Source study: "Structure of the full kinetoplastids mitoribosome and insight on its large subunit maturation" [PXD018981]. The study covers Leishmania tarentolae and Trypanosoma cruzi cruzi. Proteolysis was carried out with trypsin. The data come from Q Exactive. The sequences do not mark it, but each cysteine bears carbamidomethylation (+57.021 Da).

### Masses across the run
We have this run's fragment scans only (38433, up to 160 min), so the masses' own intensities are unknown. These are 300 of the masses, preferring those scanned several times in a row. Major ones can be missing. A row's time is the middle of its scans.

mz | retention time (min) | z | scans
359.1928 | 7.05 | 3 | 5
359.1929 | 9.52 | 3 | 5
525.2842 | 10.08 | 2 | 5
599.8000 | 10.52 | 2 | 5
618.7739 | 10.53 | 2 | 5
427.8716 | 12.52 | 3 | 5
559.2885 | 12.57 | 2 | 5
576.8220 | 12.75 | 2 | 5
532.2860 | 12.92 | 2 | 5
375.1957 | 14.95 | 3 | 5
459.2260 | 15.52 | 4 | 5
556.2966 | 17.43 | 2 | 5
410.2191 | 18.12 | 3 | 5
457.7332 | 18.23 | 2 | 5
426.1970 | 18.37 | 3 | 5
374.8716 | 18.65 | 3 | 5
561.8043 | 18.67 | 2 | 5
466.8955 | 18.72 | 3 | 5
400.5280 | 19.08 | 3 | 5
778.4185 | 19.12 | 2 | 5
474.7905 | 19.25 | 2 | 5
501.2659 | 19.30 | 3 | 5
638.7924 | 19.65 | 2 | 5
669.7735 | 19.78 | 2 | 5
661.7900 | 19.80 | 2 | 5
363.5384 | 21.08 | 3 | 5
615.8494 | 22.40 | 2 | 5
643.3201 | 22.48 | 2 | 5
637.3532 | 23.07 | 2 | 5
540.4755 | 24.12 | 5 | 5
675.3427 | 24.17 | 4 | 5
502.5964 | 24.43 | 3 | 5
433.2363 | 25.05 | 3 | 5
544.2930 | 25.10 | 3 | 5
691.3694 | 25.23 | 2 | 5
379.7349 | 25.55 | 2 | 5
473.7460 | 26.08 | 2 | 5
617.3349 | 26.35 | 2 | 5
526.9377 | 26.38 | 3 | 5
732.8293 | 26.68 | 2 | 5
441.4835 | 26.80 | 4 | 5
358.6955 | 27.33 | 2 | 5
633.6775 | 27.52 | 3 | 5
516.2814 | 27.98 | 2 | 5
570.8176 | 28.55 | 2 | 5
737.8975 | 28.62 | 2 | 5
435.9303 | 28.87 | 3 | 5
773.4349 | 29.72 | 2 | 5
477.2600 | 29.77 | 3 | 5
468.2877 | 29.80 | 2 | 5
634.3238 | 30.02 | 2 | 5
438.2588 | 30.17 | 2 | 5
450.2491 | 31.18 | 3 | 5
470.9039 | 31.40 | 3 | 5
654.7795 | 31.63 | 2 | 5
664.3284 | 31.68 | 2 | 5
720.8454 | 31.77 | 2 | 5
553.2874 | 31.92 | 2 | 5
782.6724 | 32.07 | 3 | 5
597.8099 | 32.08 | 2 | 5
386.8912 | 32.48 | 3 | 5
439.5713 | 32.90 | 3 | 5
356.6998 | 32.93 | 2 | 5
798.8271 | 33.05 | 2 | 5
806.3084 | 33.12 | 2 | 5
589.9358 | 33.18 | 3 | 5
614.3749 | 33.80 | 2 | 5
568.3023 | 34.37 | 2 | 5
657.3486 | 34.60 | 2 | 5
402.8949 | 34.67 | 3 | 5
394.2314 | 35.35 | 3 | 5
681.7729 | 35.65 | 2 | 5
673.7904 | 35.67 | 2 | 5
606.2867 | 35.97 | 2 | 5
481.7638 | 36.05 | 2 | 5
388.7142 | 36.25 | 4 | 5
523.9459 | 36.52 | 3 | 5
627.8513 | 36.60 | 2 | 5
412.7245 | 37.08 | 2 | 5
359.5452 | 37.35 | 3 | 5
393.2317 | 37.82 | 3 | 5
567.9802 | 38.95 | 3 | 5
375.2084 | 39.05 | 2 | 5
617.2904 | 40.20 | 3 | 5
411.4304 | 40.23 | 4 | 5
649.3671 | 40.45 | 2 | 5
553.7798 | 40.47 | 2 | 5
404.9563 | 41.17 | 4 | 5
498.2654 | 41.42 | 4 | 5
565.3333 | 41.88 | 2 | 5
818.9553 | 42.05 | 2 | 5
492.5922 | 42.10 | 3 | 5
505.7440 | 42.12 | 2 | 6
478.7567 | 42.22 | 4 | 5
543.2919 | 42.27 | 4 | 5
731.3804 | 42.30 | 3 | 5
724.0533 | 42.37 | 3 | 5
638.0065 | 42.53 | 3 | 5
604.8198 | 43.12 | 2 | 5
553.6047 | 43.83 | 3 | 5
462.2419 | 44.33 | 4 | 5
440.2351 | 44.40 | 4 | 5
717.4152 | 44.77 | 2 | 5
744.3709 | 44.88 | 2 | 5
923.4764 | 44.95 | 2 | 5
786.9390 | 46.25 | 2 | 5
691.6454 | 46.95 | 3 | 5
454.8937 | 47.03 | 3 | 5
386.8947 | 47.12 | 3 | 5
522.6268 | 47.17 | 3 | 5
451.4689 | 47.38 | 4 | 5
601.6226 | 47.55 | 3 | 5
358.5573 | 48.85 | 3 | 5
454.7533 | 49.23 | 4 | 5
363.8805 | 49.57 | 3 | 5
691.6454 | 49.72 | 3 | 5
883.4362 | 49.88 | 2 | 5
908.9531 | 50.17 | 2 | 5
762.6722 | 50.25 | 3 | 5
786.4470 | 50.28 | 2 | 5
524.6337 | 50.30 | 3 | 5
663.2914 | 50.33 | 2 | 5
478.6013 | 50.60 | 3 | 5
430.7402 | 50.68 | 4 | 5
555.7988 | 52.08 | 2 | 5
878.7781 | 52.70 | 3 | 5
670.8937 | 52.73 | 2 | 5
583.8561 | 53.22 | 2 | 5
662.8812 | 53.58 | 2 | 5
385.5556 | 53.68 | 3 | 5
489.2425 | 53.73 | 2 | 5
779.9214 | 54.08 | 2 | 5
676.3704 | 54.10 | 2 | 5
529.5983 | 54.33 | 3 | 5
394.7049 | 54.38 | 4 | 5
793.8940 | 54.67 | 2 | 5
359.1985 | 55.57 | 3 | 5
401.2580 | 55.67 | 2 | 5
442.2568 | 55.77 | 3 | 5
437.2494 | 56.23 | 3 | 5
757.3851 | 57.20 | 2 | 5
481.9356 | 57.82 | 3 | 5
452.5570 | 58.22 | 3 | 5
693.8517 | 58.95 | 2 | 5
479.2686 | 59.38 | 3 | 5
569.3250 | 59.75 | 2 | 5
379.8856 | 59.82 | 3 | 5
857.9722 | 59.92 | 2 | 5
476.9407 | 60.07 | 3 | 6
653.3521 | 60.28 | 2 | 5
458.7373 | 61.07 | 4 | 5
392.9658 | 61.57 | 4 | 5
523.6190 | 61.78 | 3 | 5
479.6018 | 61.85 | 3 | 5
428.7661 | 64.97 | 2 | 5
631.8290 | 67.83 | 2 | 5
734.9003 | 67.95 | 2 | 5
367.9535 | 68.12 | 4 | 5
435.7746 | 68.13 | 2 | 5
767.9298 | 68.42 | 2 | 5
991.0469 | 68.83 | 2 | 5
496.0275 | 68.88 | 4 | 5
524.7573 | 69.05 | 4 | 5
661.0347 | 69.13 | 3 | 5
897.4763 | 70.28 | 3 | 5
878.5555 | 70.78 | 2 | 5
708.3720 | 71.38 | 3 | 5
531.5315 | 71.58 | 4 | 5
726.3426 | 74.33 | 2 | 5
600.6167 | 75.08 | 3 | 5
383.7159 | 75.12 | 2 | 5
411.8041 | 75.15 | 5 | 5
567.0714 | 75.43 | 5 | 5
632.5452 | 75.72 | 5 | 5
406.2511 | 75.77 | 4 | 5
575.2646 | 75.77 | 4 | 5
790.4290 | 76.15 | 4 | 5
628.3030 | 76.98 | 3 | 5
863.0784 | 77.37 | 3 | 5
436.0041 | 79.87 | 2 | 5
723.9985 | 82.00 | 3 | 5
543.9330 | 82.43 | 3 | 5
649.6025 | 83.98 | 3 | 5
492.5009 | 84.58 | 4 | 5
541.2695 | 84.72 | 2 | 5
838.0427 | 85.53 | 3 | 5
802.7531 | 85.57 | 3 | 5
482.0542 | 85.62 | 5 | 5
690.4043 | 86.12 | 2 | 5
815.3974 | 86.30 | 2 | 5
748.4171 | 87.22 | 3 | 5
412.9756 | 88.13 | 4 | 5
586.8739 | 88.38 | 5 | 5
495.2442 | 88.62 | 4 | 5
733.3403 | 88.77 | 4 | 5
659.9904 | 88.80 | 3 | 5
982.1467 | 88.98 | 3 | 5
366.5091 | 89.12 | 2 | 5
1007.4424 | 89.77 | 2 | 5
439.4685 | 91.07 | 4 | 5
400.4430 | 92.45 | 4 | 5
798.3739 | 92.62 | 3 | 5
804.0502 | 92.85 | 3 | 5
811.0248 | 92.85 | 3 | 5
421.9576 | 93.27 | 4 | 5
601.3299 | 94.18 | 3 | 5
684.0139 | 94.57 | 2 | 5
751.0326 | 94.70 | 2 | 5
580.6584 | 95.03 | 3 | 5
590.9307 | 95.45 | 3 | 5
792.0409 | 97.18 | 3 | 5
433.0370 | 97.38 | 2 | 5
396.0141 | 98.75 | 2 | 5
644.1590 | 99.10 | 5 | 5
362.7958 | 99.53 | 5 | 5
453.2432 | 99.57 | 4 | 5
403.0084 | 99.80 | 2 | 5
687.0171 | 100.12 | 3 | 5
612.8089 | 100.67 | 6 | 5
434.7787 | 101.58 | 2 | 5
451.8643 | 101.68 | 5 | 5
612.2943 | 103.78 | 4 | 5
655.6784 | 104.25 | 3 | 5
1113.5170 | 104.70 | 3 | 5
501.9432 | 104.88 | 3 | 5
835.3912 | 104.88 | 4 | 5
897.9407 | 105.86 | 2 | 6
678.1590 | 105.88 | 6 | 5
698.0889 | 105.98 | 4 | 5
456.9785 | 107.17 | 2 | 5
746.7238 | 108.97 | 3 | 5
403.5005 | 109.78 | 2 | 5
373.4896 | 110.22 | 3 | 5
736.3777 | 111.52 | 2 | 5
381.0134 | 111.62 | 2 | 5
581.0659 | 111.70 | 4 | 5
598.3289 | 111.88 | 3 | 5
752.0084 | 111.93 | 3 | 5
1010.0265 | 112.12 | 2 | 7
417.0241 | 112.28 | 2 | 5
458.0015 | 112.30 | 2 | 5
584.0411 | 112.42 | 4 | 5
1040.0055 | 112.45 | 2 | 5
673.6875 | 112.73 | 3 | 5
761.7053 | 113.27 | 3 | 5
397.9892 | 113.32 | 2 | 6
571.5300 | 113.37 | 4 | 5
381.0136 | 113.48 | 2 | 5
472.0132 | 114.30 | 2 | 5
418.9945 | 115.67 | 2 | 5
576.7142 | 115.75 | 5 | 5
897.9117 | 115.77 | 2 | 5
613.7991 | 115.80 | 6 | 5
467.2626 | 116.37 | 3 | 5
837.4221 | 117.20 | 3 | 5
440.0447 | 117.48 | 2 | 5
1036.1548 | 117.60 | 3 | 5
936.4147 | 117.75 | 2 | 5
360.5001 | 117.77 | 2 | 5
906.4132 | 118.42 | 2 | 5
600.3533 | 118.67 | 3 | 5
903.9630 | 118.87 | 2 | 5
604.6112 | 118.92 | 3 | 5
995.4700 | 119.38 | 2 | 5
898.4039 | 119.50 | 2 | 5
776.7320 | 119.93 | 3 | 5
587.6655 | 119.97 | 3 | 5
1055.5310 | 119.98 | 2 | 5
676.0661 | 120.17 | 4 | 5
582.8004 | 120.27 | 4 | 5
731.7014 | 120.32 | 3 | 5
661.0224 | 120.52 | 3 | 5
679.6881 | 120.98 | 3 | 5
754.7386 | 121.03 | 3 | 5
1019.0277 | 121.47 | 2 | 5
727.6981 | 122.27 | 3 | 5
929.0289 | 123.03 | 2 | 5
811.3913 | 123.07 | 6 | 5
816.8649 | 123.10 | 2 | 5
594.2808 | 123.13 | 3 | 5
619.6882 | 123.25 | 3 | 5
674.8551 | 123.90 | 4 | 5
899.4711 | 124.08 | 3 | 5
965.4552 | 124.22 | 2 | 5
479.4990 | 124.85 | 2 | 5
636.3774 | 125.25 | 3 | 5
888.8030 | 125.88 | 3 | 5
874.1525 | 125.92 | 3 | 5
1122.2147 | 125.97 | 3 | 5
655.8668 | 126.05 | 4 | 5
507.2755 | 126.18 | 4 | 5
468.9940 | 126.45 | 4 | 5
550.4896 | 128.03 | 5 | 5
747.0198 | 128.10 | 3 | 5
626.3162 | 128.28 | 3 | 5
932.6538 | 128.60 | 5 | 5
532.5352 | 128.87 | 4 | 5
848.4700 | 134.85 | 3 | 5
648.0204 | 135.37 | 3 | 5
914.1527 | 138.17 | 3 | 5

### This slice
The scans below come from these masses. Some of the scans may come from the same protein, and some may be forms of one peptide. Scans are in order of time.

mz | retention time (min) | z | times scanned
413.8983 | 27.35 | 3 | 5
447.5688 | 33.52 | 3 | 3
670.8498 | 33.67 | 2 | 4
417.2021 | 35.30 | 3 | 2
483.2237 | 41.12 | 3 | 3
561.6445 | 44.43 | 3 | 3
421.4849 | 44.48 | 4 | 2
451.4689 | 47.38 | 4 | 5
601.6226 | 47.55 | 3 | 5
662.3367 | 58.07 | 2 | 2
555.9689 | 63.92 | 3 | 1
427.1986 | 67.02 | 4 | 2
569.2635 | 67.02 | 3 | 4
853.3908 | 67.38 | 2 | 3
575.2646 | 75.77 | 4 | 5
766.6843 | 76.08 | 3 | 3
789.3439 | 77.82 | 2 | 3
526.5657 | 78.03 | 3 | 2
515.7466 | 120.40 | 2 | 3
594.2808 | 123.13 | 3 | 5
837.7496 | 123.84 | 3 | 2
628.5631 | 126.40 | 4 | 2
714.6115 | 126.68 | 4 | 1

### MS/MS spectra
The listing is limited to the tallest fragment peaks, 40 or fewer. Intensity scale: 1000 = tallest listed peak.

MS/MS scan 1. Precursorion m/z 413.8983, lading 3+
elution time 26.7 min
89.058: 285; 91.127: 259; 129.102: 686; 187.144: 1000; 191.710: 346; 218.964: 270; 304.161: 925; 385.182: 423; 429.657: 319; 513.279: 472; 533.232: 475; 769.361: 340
Leading candidate: TLKKHVNDER (probable, 90%)
Marked peaks: {"y2 +ER": 304.161, "y4 +ND": 533.232, "y6 +HV": 769.361, "y6++": 385.182, "y8++ +KK": 513.279, "a2": 187.144}

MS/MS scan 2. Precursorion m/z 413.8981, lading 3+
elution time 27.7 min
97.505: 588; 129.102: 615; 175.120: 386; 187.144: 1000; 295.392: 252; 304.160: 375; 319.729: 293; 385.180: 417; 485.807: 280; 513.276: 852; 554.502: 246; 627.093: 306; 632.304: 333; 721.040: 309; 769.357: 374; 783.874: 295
Same precursor as scan 1. Recurring here: scan 1's y2, y6, y6++ and y8++.
Leading candidate: TLKKHVNDER (confident, 99%)
Marked peaks: {"y1 +R": 175.120, "y2 +E": 304.160, "y5 +VND": 632.304, "y6 +H": 769.357, "y6++": 385.180, "y8++ +KK": 513.276, "a2": 187.144}

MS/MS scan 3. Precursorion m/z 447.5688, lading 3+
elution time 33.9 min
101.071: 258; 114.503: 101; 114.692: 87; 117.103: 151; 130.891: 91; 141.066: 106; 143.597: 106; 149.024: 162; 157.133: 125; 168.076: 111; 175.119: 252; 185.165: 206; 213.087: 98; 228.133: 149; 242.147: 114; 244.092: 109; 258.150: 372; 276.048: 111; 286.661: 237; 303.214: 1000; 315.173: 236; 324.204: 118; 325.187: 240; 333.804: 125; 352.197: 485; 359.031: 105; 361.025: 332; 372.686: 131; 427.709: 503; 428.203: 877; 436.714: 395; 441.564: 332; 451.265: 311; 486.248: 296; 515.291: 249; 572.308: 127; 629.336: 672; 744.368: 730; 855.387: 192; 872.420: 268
Leading candidate: QGALVQDGGPDKR (confident, 99%)
Marked peaks: {"y1 +R": 175.119, "y2 +K": 303.214, "y4 +PD": 515.291, "y4++": 258.150, "y5 +G": 572.308, "y5++": 286.661, "y6 +G": 629.336, "y6++": 315.173, "y7 +D": 744.368, "y7++": 372.686, "y8 +Q": 872.420, "y8++": 436.714, "y9++ +V": 486.248, "y2-NH3++": 143.597, "y8-NH3": 855.387, "y8-H2O++": 427.709, "y8-NH3++": 428.203, "b2-H2O": 168.076, "b4-H2O": 352.197, "b5-H2O": 451.265, "a1": 101.071, "precursor-H2O+++": 441.564, "int(PD)": 213.087, "int(VQ)": 228.133, "int(QD)": 244.092}

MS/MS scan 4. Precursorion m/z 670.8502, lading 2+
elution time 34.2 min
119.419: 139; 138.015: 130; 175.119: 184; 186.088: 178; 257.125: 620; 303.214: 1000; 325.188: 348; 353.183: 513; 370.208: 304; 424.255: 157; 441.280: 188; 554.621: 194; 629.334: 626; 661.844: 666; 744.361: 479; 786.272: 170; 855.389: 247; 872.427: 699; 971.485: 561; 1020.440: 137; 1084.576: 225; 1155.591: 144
The same neutral mass as scan 3, at another charge and at about the same time. Shared peaks include scan 3's y1, y2, y6, y7 and y8.
Leading candidate: QGALVQDGGPDKR (confident, 99%)
Marked peaks: {"y1 +R": 175.119, "y2 +K": 303.214, "y6": 629.334, "y7 +D": 744.361, "y8 +Q": 872.427, "y9 +V": 971.485, "y10 +L": 1084.576, "b2 +QG": 186.088, "b3 +A": 257.125, "b4 +L": 370.208, "y8-NH3": 855.389, "b4-NH3": 353.183, "precursor-H2O++": 661.844}

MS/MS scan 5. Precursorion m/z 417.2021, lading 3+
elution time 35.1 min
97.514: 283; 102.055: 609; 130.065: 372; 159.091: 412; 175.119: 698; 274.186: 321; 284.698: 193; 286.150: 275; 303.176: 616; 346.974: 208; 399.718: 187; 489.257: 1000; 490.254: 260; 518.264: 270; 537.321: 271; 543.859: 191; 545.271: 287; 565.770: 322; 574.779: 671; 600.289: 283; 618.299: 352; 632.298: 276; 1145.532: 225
Leading candidate: TSREASEWQR (confident, 99%)
Marked peaks: {"y1 +R": 175.119, "y2 +Q": 303.176, "y3 +W": 489.257, "y4 +E": 618.299, "y9++": 574.779, "b5": 545.271, "b6 +S": 632.298, "y2-NH3": 286.150, "y4-H2O": 600.289, "y9-H2O++": 565.770, "immonium E": 102.055, "immonium W": 159.091}

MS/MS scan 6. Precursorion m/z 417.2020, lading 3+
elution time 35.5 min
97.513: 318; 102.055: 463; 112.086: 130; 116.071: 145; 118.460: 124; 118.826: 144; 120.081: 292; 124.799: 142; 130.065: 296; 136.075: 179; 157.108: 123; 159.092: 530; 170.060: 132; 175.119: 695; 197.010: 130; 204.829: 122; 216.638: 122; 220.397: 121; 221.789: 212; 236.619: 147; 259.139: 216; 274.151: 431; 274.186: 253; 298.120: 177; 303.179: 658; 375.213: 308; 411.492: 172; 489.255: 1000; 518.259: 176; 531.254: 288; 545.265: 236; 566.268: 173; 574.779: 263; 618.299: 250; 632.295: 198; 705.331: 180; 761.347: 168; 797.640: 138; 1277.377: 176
Same precursor as scan 5 and at about the same time. Recurring here: scan 5's b5, b6, y1, y2, y3, y4 and y9++.
Leading candidate: TSREASEWQR (confident, 99%)
Marked peaks: {"y1 +R": 175.119, "y2 +Q": 303.179, "y3 +W": 489.255, "y4 +E": 618.299, "y5 +S": 705.331, "y8++ +REA": 531.254, "y9++ +S": 574.779, "b5": 545.265, "b6 +S": 632.295, "b7 +E": 761.347, "y1-H2O": 157.108, "y3-NH3++": 236.619, "y9-NH3++": 566.268, "immonium E": 102.055, "immonium R-NH3": 112.086, "immonium W": 159.092}

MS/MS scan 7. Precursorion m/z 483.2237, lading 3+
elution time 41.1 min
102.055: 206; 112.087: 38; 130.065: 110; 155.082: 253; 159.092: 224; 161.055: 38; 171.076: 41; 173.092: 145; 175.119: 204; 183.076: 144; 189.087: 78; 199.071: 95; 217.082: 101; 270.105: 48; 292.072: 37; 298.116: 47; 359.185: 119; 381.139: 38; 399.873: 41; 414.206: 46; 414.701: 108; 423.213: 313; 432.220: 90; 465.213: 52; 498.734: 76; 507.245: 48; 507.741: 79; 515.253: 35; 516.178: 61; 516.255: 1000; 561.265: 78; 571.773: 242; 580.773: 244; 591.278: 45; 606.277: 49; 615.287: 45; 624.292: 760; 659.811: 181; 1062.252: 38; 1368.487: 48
Leading candidate: EASEWQREQER (confident, 99%)
Marked peaks: {"y1 +R": 175.119, "y3 +QE": 432.220, "y4 +E": 561.265, "y5++ +R": 359.185, "y6++ +Q": 423.213, "y7++ +W": 516.255, "y8++ +E": 580.773, "y9++ +S": 624.292, "y10++ +A": 659.811, "y3-H2O": 414.206, "y6-NH3++": 414.701, "y7-H2O++": 507.245, "y7-NH3++": 507.741, "y8-H2O++": 571.773, "y9-H2O++": 615.287, "b2-H2O": 183.076, "b3-H2O": 270.105, "a1": 102.055, "a2": 173.092, "int(SE-CO)": 189.087, "int(SE-H2O)": 199.071, "int(SE)": 217.082, "immonium R-NH3": 112.087, "immonium W": 159.092}

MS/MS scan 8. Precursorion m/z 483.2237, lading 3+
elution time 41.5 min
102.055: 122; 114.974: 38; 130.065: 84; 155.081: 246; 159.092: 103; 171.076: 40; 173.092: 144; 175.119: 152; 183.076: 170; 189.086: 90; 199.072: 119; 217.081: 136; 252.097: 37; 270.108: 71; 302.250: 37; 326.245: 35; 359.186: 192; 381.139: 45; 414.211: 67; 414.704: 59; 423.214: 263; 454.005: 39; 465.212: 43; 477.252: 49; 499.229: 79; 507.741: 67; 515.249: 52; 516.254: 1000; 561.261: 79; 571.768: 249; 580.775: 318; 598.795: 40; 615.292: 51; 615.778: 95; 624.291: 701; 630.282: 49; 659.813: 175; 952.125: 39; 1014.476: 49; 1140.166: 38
The same precursor as scan 7 and at about the same time. Recurring here: that scan's y1, y4, y5++, y6++, y7++, y8++, y9++ and y10++.
Leading candidate: EASEWQREQER (confident, 99%)
Marked peaks: {"y1 +R": 175.119, "y4 +EQE": 561.261, "y5++ +R": 359.186, "y6++ +Q": 423.214, "y7++ +W": 516.254, "y8++ +E": 580.775, "y9++ +S": 624.291, "y10++ +A": 659.813, "y3-H2O": 414.211, "y6-NH3++": 414.704, "y7-NH3": 1014.476, "y7-NH3++": 507.741, "y8-H2O++": 571.768, "y9-NH3++": 615.778, "b2-H2O": 183.076, "b3-H2O": 270.108, "a1": 102.055, "a2": 173.092, "int(SE-CO)": 189.086, "int(SE-H2O)": 199.072, "int(SE)": 217.081, "immonium W": 159.092}

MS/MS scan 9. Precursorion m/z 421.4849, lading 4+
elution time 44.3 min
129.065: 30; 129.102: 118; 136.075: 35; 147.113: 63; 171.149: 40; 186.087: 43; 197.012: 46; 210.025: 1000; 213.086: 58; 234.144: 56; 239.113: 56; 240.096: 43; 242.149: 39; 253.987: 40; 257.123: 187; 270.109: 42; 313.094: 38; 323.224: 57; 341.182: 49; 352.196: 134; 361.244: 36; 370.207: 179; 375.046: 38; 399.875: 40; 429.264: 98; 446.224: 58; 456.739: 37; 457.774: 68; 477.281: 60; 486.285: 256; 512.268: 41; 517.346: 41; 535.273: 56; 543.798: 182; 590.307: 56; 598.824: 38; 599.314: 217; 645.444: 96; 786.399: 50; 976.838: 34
Compared with scan 4, the neutral mass is about 342.22 Da heavier. Shared peaks include that scan's b2, b3 and b4. Shifted by that mass: that scan's y1 to 517.346 (y4 here), y2 to 645.444 (y5 here).
Leading candidate: QGALVQDGGPDKRTLK (confident, 99%)
Marked peaks: {"y1 +K": 147.113, "y3 +TL": 361.244, "y4 +R": 517.346, "y5 +K": 645.444, "y5++": 323.224, "y7++ +PD": 429.264, "y8++ +G": 457.774, "y9++ +G": 486.285, "y10++ +D": 543.798, "b2 +QG": 186.087, "b3 +A": 257.123, "b4 +L": 370.207, "y1-H2O": 129.102, "y9-H2O++": 477.281, "y11-H2O++": 598.824, "y11-NH3++": 599.314, "b3-H2O": 239.113, "b3-NH3": 240.096, "b4-H2O": 352.196, "int(GA)": 129.065, "int(PD)": 213.086, "int(GAL)": 242.149, "int(GPD)": 270.109, "int(PDK)": 341.182}

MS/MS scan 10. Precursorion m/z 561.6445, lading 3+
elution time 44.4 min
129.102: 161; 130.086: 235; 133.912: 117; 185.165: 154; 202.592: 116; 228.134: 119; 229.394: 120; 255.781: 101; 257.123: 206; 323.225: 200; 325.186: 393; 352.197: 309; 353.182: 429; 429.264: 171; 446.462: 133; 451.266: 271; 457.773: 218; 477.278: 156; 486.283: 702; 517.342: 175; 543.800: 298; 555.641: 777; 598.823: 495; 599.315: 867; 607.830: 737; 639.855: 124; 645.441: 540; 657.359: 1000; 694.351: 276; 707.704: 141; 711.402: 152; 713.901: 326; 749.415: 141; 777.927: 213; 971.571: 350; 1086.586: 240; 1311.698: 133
The same neutral mass as scan 9, in a different charge state and at about the same time. Recurring here: scan 9's b3, y4, y5, y5++, y7++, y8++, y9++ and y10++.
Leading candidate: QGALVQDGGPDKRTLK (confident, 99%)
Marked peaks: {"y4": 517.342, "y5 +K": 645.441, "y5++": 323.225, "y7++ +PD": 429.264, "y8++ +G": 457.773, "y9 +G": 971.571, "y9++": 486.283, "y10 +D": 1086.586, "y10++": 543.800, "y11++ +Q": 607.830, "y12++ +V": 657.359, "y13++ +L": 713.901, "y14++ +A": 749.415, "y15++ +G": 777.927, "b3 +QGA": 257.123, "y1-H2O": 129.102, "y1-NH3": 130.086, "y9-H2O++": 477.278, "y11-H2O++": 598.823, "y11-NH3++": 599.315, "b4-H2O": 352.197, "b4-NH3": 353.182, "b5-H2O": 451.266, "b7-H2O": 694.351, "precursor-H2O+++": 555.641, "int(VQ)": 228.134}

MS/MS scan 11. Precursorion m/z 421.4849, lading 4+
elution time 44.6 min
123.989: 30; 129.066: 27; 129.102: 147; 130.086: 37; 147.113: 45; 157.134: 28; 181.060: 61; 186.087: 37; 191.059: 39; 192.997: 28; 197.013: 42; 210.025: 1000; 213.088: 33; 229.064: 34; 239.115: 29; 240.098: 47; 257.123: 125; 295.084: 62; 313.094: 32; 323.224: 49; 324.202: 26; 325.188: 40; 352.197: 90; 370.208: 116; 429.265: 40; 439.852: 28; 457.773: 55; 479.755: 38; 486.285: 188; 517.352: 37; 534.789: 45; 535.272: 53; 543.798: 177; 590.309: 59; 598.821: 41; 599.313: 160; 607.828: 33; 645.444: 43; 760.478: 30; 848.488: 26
The same precursor as scan 9 and at about the same time. Shared peaks include that scan's y1, y4, y5, y5++, y7++, y8++, y9++ and y10++.
Leading candidate: QGALVQDGGPDKRTLK (confident, 99%)
Marked peaks: {"y1 +K": 147.113, "y4 +RTL": 517.352, "y5 +K": 645.444, "y5++": 323.224, "y6 +D": 760.478, "y7++ +P": 429.265, "y8++ +G": 457.773, "y9++ +G": 486.285, "y10++ +D": 543.798, "y11++ +Q": 607.828, "b2 +QG": 186.087, "b3 +A": 257.123, "b4 +L": 370.208, "y1-H2O": 129.102, "y1-NH3": 130.086, "y10-H2O++": 534.789, "y11-H2O++": 598.821, "y11-NH3++": 599.313, "b3-H2O": 239.115, "b3-NH3": 240.098, "b4-H2O": 352.197, "int(GA)": 129.066, "int(PD)": 213.088}

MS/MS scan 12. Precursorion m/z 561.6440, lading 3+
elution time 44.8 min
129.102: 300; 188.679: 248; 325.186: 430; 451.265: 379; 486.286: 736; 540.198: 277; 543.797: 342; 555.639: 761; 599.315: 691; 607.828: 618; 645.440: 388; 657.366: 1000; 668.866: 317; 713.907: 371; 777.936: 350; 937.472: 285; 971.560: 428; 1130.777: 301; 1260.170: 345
Same neutral mass as scan 9, at another charge and at about the same time. Shared peaks include that scan's y5, y9++ and y10++.
Leading candidate: QGALVQDGGPDKRTLK (probable, 90%)
Marked peaks: {"y5": 645.440, "y9": 971.560, "y9++": 486.286, "y10++ +D": 543.797, "y11++ +Q": 607.828, "y12++ +V": 657.366, "y13++ +L": 713.907, "y15++ +GA": 777.936, "y1-H2O": 129.102, "y11-NH3++": 599.315, "b5-H2O": 451.265, "precursor-H2O+++": 555.639}

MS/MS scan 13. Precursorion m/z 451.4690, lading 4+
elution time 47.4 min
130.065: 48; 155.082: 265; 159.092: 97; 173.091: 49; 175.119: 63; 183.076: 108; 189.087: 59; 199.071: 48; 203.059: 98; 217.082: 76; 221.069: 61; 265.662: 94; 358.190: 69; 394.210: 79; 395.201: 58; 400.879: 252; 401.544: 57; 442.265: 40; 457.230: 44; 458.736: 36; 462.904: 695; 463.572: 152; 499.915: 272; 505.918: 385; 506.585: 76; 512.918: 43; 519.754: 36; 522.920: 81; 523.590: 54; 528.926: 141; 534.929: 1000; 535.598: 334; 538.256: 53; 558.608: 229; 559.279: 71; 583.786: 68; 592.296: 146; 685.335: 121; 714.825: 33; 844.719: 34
Leading candidate: EASEWQREQERAQR (confident, 99%)
Marked peaks: {"y1 +R": 175.119, "y4++ +RAQ": 265.662, "y6++ +QE": 394.210, "y7++ +E": 458.736, "y8+++ +R": 358.190, "y9+++ +Q": 400.879, "y10+++ +W": 462.904, "y11+++ +E": 505.918, "y12+++ +S": 534.929, "y13+++ +A": 558.608, "y9-NH3++": 592.296, "y10-NH3++": 685.335, "b2-H2O": 183.076, "a2": 173.091, "int(SE-CO)": 189.087, "int(SE-H2O)": 199.071, "int(SE)": 217.082, "immonium W": 159.092}

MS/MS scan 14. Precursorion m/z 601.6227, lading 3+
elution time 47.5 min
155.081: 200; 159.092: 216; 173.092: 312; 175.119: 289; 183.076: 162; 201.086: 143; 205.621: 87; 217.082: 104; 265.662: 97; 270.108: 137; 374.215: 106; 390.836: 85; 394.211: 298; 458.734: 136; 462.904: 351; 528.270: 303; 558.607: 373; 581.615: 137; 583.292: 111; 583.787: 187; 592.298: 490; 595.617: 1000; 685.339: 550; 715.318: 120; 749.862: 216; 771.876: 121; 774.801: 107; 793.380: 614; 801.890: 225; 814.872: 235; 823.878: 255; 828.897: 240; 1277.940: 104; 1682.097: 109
Same neutral mass as scan 13, in a different charge state and at about the same time. Recurring here: scan 13's y1, y4++, y6++, y7++ and y13+++.
Leading candidate: EASEWQREQERAQR (probable, 90%)
Marked peaks: {"y1 +R": 175.119, "y3 +AQ": 374.215, "y4++ +R": 265.662, "y6++ +QE": 394.211, "y7++ +E": 458.734, "y12++": 801.890, "y13+++ +A": 558.607, "b2 +EA": 201.086, "b11++": 715.318, "b13++ +AQ": 814.872, "y8-NH3++": 528.270, "y9-NH3++": 592.298, "y10-NH3++": 685.339, "y11-NH3++": 749.862, "y12-NH3++": 793.380, "y13-NH3++": 828.897, "b2-H2O": 183.076, "b3-H2O": 270.108, "a2": 173.092, "precursor-H2O+++": 595.617, "int(SE)": 217.082, "immonium W": 159.092}

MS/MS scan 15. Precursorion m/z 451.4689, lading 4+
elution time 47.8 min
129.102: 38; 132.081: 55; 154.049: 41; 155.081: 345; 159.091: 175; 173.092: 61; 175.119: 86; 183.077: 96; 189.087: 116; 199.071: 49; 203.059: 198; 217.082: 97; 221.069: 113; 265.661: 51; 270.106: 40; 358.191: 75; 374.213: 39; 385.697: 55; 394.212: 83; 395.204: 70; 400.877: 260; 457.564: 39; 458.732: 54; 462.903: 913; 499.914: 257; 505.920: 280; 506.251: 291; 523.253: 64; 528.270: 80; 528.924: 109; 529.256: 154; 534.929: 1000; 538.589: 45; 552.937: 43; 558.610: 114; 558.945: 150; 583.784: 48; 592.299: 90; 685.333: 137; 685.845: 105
The same neutral mass as scan 14, in a different charge state and at about the same time. Recurring here: that scan's y1, y3, y4++, y6++, y7++ and y13+++.
Leading candidate: EASEWQREQERAQR (confident, 99%)
Marked peaks: {"y1 +R": 175.119, "y3 +AQ": 374.213, "y4++ +R": 265.661, "y6++ +QE": 394.212, "y7++ +E": 458.732, "y8+++ +R": 358.191, "y9+++ +Q": 400.877, "y10+++ +W": 462.903, "y11+++ +E": 505.920, "y12+++ +S": 534.929, "y13+++ +A": 558.610, "y6-NH3++": 385.697, "y8-NH3++": 528.270, "y9-NH3++": 592.299, "y10-NH3++": 685.333, "b2-H2O": 183.077, "b3-H2O": 270.106, "a2": 173.092, "int(SE-CO)": 189.087, "int(SE-H2O)": 199.071, "int(SE)": 217.082, "immonium W": 159.091, "y11+++ isotope": 506.251, "y13+++ isotope": 558.945}

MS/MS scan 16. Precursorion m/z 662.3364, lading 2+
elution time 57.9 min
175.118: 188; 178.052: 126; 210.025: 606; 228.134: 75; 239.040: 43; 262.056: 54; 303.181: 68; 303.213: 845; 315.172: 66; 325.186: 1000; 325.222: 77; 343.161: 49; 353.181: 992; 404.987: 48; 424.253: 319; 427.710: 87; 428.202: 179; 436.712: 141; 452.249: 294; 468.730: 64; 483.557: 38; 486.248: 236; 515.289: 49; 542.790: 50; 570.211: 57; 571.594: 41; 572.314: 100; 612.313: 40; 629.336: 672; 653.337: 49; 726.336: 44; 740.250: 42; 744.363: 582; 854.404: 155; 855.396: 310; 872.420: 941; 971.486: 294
Against scan 3, this peptide measures about 17.03 Da lighter. The peaks in common include that scan's y4, y5, y6, y6++, y7, y8, y8++ and y9++.
Leading candidate: [Gln->pyro-Glu]-QGALVQDGGPDKR (confident, 99%)
Marked peaks: {"y1 +R": 175.118, "y2 +K": 303.213, "y4 +PD": 515.289, "y5 +G": 572.314, "y6 +G": 629.336, "y6++": 315.172, "y7 +D": 744.363, "y8 +Q": 872.420, "y8++": 436.712, "y9 +V": 971.486, "y9++": 486.248, "y10++ +L": 542.790, "b4": 353.181, "b5 +V": 452.249, "y6-NH3": 612.313, "y8-H2O": 854.404, "y8-NH3": 855.396, "y8-H2O++": 427.710, "y8-NH3++": 428.202, "a4": 325.186, "a5": 424.253, "int(VQ)": 228.134, "int(VQD)": 343.161}

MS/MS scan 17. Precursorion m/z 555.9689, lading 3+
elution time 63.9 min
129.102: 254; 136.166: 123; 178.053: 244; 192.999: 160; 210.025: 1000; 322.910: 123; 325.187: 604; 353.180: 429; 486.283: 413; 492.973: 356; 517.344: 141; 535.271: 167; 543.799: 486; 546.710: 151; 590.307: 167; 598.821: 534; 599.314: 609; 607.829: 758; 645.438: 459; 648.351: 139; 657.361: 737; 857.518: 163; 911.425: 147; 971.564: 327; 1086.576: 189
Compared with scan 12, this peptide measures about 17.03 Da lighter. The peaks in common include that scan's y5, y9, y9++, y10++, y11++ and y12++.
Leading candidate: [Gln->pyro-Glu]-QGALVQDGGPDKRTLK (probable, 90%)
Marked peaks: {"y4": 517.344, "y5 +K": 645.438, "y7 +PD": 857.518, "y9 +GG": 971.564, "y9++": 486.283, "y10 +D": 1086.576, "y10++": 543.799, "y11++ +Q": 607.829, "y12++ +V": 657.361, "b4": 353.180, "y1-H2O": 129.102, "y11-H2O++": 598.821, "y11-NH3++": 599.314, "y12-H2O++": 648.351, "a4": 325.187}

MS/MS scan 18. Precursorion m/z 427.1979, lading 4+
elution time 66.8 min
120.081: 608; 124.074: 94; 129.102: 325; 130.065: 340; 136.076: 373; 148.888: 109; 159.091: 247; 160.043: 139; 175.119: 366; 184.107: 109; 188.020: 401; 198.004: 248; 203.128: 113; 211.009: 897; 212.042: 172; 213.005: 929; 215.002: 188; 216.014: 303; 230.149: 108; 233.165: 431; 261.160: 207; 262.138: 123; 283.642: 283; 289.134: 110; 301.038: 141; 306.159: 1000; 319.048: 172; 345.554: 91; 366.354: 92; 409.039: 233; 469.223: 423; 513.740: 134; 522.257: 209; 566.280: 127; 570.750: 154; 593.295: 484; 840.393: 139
Leading candidate: KTQTDEHWNPYMR (confident, 99%)
Marked peaks: {"y1 +R": 175.119, "y2 +M": 306.159, "y3 +Y": 469.223, "y4 +P": 566.280, "y4++": 283.642, "b2 +KT": 230.149, "b7": 840.393, "b8++ +W": 513.740, "b9++ +N": 570.750, "y2-NH3": 289.134, "immonium Y": 136.076, "immonium W": 159.091}

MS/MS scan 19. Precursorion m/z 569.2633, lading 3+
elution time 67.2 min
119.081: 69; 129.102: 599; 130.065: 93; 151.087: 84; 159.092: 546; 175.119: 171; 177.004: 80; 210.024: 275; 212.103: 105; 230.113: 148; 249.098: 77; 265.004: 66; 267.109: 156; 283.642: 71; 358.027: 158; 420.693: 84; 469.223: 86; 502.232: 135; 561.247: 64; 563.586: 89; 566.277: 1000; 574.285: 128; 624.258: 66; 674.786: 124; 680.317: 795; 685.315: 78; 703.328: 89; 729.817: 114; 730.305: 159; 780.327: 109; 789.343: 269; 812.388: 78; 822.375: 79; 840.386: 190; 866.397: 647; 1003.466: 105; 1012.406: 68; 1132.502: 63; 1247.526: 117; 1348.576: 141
The same neutral mass as scan 18, at another charge and at about the same time. Recurring here: scan 18's b7, y1, y3, y4 and y4++.
Leading candidate: KTQTDEHWNPYMR (confident, 99%)
Marked peaks: {"y1 +R": 175.119, "y3 +YM": 469.223, "y4 +P": 566.277, "y4++": 283.642, "y5 +N": 680.317, "y6 +W": 866.397, "y7 +H": 1003.466, "y7++": 502.232, "y8 +E": 1132.502, "y9 +D": 1247.526, "y9++": 624.258, "y10 +T": 1348.576, "y10++": 674.786, "y12++ +TQ": 789.343, "b5": 574.285, "b6 +E": 703.328, "b7 +H": 840.386, "b7++": 420.693, "y11-H2O++": 729.817, "y11-NH3++": 730.305, "b6-H2O": 685.315, "b7-H2O": 822.375, "a7": 812.388, "precursor-NH3+++": 563.586, "int(NP)": 212.103, "int(TQ)": 230.113, "int(EH-H2O)": 249.098, "int(EH)": 267.109, "int(WNPY)": 561.247, "immonium W": 159.092}

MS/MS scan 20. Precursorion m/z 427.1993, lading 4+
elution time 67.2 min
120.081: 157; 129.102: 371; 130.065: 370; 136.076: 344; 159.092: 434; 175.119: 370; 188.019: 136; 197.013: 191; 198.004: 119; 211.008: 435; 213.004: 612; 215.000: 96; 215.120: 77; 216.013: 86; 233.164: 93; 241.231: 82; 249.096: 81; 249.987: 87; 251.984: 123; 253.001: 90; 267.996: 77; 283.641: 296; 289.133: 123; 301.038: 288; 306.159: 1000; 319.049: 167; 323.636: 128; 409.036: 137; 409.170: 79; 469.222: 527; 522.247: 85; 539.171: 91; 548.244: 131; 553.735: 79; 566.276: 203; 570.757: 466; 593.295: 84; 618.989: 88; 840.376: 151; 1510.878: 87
The same neutral mass as scan 19, in a different charge state and at about the same time. The peaks in common include scan 19's b7, y1, y3, y4 and y4++.
Leading candidate: KTQTDEHWNPYMR (probable, 90%)
Marked peaks: {"y1 +R": 175.119, "y2 +M": 306.159, "y3 +Y": 469.222, "y4 +P": 566.276, "y4++": 283.641, "b7": 840.376, "b9++ +WN": 570.757, "y2-NH3": 289.133, "immonium Y": 136.076, "immonium W": 159.092}

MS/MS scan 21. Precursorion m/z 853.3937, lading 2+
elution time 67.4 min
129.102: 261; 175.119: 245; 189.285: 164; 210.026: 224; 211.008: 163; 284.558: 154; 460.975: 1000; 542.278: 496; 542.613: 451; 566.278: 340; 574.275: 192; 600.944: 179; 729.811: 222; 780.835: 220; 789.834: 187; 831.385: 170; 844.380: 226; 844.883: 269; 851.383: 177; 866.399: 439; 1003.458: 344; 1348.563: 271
Same neutral mass as scan 19, at another charge and at about the same time. Shared peaks include scan 19's b5, y1, y4, y6, y7 and y10.
Leading candidate: KTQTDEHWNPYMR (confident, 99%)
Marked peaks: {"y1 +R": 175.119, "y4 +PYM": 566.278, "y6 +WN": 866.399, "y7 +H": 1003.458, "y10 +TDE": 1348.563, "b5": 574.275, "y11-H2O++": 729.811, "y12-NH3++": 780.835, "precursor-H2O++": 844.380, "precursor-NH3++": 844.883}

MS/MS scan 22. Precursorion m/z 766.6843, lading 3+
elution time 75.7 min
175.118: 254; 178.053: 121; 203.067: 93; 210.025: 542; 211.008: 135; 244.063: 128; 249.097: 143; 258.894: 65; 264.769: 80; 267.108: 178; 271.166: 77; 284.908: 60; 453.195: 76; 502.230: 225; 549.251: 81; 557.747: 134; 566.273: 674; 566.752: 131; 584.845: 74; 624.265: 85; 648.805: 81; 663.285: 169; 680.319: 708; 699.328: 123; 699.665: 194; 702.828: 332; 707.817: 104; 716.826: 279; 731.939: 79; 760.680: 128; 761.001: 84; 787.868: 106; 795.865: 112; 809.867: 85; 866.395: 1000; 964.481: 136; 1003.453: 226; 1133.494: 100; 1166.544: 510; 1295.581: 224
Relative to scan 21, the neutral mass is about 592.26 Da heavier. Shared peaks include that scan's y1, y4, y6 and y7. Moved by the same mass: scan 21's b5 to 1166.544 (b10 here).
Leading candidate: SDAYRKTQTDEHWNPYMR (probable, 90%)
Marked peaks: {"y1 +R": 175.118, "y4 +PYM": 566.273, "y5 +N": 680.319, "y6 +W": 866.395, "y7 +H": 1003.453, "y7++": 502.230, "y8++ +E": 566.752, "y9++ +D": 624.265, "y16+++": 699.328, "b2 +SD": 203.067, "b10": 1166.544, "b11 +E": 1295.581, "b12++ +H": 716.826, "b13++ +W": 809.867, "y4-NH3": 549.251, "y5-NH3": 663.285, "y8-H2O++": 557.747, "b12-H2O++": 707.817, "precursor-H2O+++": 760.680, "precursor-NH3+++": 761.001, "int(EH-H2O)": 249.097, "int(EH)": 267.108, "y16+++ isotope": 699.665}

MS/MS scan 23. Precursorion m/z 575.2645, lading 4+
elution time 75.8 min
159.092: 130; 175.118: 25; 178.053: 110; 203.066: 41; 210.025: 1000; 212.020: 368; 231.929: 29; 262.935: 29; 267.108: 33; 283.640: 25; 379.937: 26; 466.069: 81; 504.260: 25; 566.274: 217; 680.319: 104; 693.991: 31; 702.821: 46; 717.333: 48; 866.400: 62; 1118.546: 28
The same neutral mass as scan 22, at another charge and at about the same time. The peaks in common include scan 22's b2, y1, y4, y5 and y6.
Leading candidate: SDAYRKTQTDEHWNPYMR (probable, 90%)
Marked peaks: {"y1 +R": 175.118, "y4 +PYM": 566.274, "y4++": 283.640, "y5 +N": 680.319, "y6 +W": 866.400, "b2 +SD": 203.066, "immonium W": 159.092}

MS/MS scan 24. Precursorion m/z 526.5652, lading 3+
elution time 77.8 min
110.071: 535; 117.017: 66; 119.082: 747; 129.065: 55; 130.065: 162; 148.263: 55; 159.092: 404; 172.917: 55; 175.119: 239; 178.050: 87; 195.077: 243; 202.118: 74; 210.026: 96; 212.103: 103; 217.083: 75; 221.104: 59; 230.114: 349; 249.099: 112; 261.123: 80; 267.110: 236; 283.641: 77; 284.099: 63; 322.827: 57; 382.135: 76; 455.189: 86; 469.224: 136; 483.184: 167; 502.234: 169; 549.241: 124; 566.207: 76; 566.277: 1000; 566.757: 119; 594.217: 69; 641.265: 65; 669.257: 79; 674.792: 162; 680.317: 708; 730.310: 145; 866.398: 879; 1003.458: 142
Relative to scan 18, this peptide measures about 128.09 Da lighter. Shared peaks include that scan's y1, y3, y4 and y4++.
Leading candidate: TQTDEHWNPYMR (confident, 99%)
Marked peaks: {"y1 +R": 175.119, "y3 +YM": 469.224, "y4 +P": 566.277, "y4++": 283.641, "y5 +N": 680.317, "y6 +W": 866.398, "y7 +H": 1003.458, "y7++": 502.234, "y8++ +E": 566.757, "y10++ +TD": 674.792, "b2 +TQ": 230.114, "y11-NH3++": 730.310, "b2-H2O": 212.103, "a2": 202.118, "int(TD)": 217.083, "int(EH-H2O)": 249.099, "int(PY)": 261.123, "int(EH)": 267.110, "int(DEH)": 382.135, "int(TDEH)": 483.184, "immonium H": 110.071, "immonium W": 159.092}

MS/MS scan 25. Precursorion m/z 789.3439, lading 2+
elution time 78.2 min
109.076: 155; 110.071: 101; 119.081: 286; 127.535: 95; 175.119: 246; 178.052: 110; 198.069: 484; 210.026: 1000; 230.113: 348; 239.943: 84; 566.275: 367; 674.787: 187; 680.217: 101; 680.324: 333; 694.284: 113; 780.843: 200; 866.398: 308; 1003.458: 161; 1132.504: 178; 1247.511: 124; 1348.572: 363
The same neutral mass as scan 24, at another charge and at about the same time. The peaks in common include that scan's b2, y1, y4, y5, y6, y7 and y10++.
Leading candidate: TQTDEHWNPYMR (confident, 99%)
Marked peaks: {"y1 +R": 175.119, "y4 +PYM": 566.275, "y5 +N": 680.324, "y6 +W": 866.398, "y7 +H": 1003.458, "y8 +E": 1132.504, "y9 +D": 1247.511, "y10 +T": 1348.572, "y10++": 674.787, "b2 +TQ": 230.113, "b6-H2O": 694.284, "immonium H": 110.071}

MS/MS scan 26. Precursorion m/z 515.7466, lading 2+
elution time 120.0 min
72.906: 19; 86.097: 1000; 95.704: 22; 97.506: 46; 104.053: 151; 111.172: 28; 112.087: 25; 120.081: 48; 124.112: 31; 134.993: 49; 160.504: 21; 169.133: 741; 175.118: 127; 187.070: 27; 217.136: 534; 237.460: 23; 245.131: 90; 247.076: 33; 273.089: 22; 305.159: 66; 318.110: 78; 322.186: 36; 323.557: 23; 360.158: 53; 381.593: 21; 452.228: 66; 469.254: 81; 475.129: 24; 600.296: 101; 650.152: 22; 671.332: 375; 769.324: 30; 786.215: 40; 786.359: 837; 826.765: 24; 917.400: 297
Leading candidate: IMDAMFFR (confident, 99%)
Marked peaks: {"y1 +R": 175.118, "y2 +F": 322.186, "y3 +F": 469.254, "y4 +M": 600.296, "y5 +A": 671.332, "y6 +D": 786.359, "y7 +M": 917.400, "b2 +IM": 245.131, "b3 +D": 360.158, "y2-NH3": 305.159, "y3-NH3": 452.228, "a2": 217.136, "int(DA)": 187.070, "int(MD)": 247.076, "int(MDA)": 318.110, "immonium L/I": 86.097, "immonium M": 104.053, "immonium R-NH3": 112.087, "immonium F": 120.081}

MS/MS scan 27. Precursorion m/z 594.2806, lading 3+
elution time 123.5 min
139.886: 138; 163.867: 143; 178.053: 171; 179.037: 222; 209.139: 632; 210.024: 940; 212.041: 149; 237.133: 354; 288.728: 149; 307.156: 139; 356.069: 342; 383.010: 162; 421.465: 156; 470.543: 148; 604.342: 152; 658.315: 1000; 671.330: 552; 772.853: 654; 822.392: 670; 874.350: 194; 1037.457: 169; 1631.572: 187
Leading candidate: HVNDERIMDAMFFR (probable, 90%)
Marked peaks: {"y5": 671.330, "y10++": 658.315, "y12++ +ND": 772.853, "y13++ +V": 822.392, "b2 +HV": 237.133, "a2": 209.139}

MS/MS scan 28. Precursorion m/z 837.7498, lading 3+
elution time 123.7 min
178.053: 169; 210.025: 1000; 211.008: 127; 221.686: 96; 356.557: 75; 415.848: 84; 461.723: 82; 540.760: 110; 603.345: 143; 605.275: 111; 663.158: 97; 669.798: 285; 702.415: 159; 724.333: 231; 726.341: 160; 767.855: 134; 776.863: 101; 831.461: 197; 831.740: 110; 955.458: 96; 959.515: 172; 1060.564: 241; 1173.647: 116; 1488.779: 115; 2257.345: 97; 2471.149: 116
Leading candidate: N[Deamidated]TVRDHPTTGEELTQEVVDTIR (probable, 95%)
Marked peaks: {"y5": 603.345, "y6 +V": 702.415, "y7 +E": 831.461, "y8 +Q": 959.515, "y9 +T": 1060.564, "y10 +L": 1173.647, "b6": 724.333, "b8++ +PT": 461.723, "b10++ +TG": 540.760, "b11++ +E": 605.275, "b12++ +E": 669.798, "b13++ +L": 726.341, "b14++ +T": 776.863, "b14-H2O++": 767.855, "precursor-H2O+++": 831.740}

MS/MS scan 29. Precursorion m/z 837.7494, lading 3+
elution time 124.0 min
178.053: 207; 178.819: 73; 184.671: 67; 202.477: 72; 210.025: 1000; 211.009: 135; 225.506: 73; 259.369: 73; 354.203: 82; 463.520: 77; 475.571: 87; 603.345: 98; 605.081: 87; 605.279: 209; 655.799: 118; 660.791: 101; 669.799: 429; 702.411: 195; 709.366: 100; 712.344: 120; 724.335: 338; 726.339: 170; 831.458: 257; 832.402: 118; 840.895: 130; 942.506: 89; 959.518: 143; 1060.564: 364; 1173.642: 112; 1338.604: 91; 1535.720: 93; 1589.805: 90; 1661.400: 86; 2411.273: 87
The same precursor as scan 28 and at about the same time. Recurring here: that scan's b12++, b13++, y5, y6, y7, y8, y9 and y10.
Leading candidate: N[Deamidated]TVRDHPTTGEELTQEVVDTIR (likely, 80%)
Marked peaks: {"y5": 603.345, "y6 +V": 702.411, "y7 +E": 831.458, "y8 +Q": 959.518, "y9 +T": 1060.564, "y10 +L": 1173.642, "y14": 1589.805, "b6": 724.335, "b11++": 605.279, "b12 +E": 1338.604, "b12++": 669.799, "b13++ +L": 726.339, "b15++ +TQ": 840.895, "b12-H2O++": 660.791}

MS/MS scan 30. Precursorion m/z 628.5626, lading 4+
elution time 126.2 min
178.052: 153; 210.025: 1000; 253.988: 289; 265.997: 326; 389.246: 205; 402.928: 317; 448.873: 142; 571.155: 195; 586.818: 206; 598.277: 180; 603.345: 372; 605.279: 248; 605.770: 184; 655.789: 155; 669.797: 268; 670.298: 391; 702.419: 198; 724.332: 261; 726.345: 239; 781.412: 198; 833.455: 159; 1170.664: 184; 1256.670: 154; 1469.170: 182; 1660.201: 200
The same neutral mass as scan 28, in a different charge state, but 3 min later. Recurring here: scan 28's b6, b11++, b12++, b13++, y5 and y6.
Leading candidate: N[Deamidated]TVRDHPTTGEELTQEVVDTIR (probable, 85%)
Marked peaks: {"y3 +TIR": 389.246, "y5 +VD": 603.345, "y6 +V": 702.419, "b6": 724.332, "b11++": 605.279, "b12++ +E": 669.797, "b13++ +L": 726.345, "b12++ isotope": 670.298}

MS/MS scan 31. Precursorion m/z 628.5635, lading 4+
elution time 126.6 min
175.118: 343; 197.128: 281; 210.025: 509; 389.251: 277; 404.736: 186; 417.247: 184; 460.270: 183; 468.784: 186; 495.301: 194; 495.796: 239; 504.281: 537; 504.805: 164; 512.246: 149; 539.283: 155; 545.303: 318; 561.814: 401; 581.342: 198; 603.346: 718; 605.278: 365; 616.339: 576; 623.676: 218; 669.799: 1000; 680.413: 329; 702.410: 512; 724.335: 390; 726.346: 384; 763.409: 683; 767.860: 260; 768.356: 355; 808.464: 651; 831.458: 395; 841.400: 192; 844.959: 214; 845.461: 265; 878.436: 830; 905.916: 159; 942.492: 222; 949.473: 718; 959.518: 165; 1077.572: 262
Same neutral mass as scan 28, in a different charge state, but 3 min later. The peaks in common include that scan's b6, b11++, b12++, b13++, y5, y6, y7 and y8.
Leading candidate: N[Deamidated]TVRDHPTTGEELTQEVVDTIR (probable, 90%)
Marked peaks: {"y1 +R": 175.118, "y3 +TI": 389.251, "y4 +D": 504.281, "y5 +V": 603.346, "y6 +V": 702.410, "y7 +E": 831.458, "y8 +Q": 959.518, "b6": 724.335, "b9++ +PTT": 512.246, "b11++ +GE": 605.278, "b12++ +E": 669.799, "b13++ +L": 726.346, "y8-NH3": 942.492, "b14-H2O++": 767.860, "b14-NH3++": 768.356}

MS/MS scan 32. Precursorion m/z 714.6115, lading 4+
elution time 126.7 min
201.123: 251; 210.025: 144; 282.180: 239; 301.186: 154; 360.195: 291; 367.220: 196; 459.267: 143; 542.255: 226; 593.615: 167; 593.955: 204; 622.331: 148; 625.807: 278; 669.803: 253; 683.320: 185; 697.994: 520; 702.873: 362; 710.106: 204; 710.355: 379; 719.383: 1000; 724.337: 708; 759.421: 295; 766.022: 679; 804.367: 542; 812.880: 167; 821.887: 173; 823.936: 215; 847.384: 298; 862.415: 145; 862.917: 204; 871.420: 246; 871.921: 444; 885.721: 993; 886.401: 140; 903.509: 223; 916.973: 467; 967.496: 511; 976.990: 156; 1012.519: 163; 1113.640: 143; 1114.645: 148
Leading candidate: N[Deamidated]TVRDHPTTGEELTQEVVDTIRTSR (likely, 80%)
Marked peaks: {"y6++": 367.220, "y12++": 702.873, "y13++ +L": 759.421, "y14++ +E": 823.936, "y16++ +GE": 916.973, "y17++ +T": 967.496, "b6": 724.337, "b12++": 669.803, "b7-NH3": 804.367, "precursor-H2O++++": 710.106, "precursor-NH3++++": 710.355}

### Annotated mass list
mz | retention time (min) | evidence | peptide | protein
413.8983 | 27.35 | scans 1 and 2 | TLKKHVNDER | Uncharacterized protein (A0A2V2W9E3)
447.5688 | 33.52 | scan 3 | QGALVQDGGPDKR | Uncharacterized protein (A0A2V2W9E3)
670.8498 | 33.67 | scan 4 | QGALVQDGGPDKR | Uncharacterized protein (A0A2V2W9E3)
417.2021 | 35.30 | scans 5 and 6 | TSREASEWQR | Uncharacterized protein (A0A2V2W9E3)
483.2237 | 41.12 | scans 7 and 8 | EASEWQREQER | Uncharacterized protein (A0A2V2W9E3)
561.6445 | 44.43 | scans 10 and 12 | QGALVQDGGPDKRTLK | Uncharacterized protein (A0A2V2W9E3)
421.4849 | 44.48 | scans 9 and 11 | QGALVQDGGPDKRTLK | Uncharacterized protein (A0A2V2W9E3)
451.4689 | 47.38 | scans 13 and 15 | EASEWQREQERAQR | Uncharacterized protein (A0A2V2W9E3)
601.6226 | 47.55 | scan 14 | EASEWQREQERAQR | Uncharacterized protein (A0A2V2W9E3)
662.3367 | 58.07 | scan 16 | [Gln->pyro-Glu]-QGALVQDGGPDKR | Uncharacterized protein (A0A2V2W9E3)
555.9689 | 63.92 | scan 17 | [Gln->pyro-Glu]-QGALVQDGGPDKRTLK | Uncharacterized protein (A0A2V2W9E3)
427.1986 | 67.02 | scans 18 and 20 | KTQTDEHWNPYMR | Uncharacterized protein (A0A2V2W9E3)
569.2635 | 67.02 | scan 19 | KTQTDEHWNPYMR | Uncharacterized protein (A0A2V2W9E3)
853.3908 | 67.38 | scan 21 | KTQTDEHWNPYMR | Uncharacterized protein (A0A2V2W9E3)
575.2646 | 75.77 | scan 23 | SDAYRKTQTDEHWNPYMR | Uncharacterized protein (A0A2V2W9E3)
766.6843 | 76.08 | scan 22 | SDAYRKTQTDEHWNPYMR | Uncharacterized protein (A0A2V2W9E3)
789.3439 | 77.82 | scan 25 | TQTDEHWNPYMR | Uncharacterized protein (A0A2V2W9E3)
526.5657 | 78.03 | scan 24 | TQTDEHWNPYMR | Uncharacterized protein (A0A2V2W9E3)
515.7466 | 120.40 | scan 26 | IMDAMFFR | Uncharacterized protein (A0A2V2W9E3)
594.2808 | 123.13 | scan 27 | HVNDERIMDAMFFR | Uncharacterized protein (A0A2V2W9E3)
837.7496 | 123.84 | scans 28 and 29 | N[Deamidated]TVRDHPTTGEELTQEVVDTIR | Uncharacterized protein (A0A2V2W9E3)
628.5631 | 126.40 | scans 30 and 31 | N[Deamidated]TVRDHPTTGEELTQEVVDTIR | Uncharacterized protein (A0A2V2W9E3)
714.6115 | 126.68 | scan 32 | N[Deamidated]TVRDHPTTGEELTQEVVDTIRTSR (uncertain) | Uncharacterized protein (A0A2V2W9E3), if the peptide is right

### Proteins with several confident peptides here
- Scans 1, 2, 3, 4, 5, 6, 7, 8, 9, 10, 11, 12, 13, 14, 15, 16, 17, 18, 19, 20, 21, 22, 23, 24, 25, 26, 27, 28, 30 and 31: 12 peptides of Uncharacterized protein (C3747_136g108, A0A2V2W9E3, Trypanosoma cruzi). These scans cover residues 334-372 and 378-426 of its 1175 residues. Scans 29 and 32 may belong here too.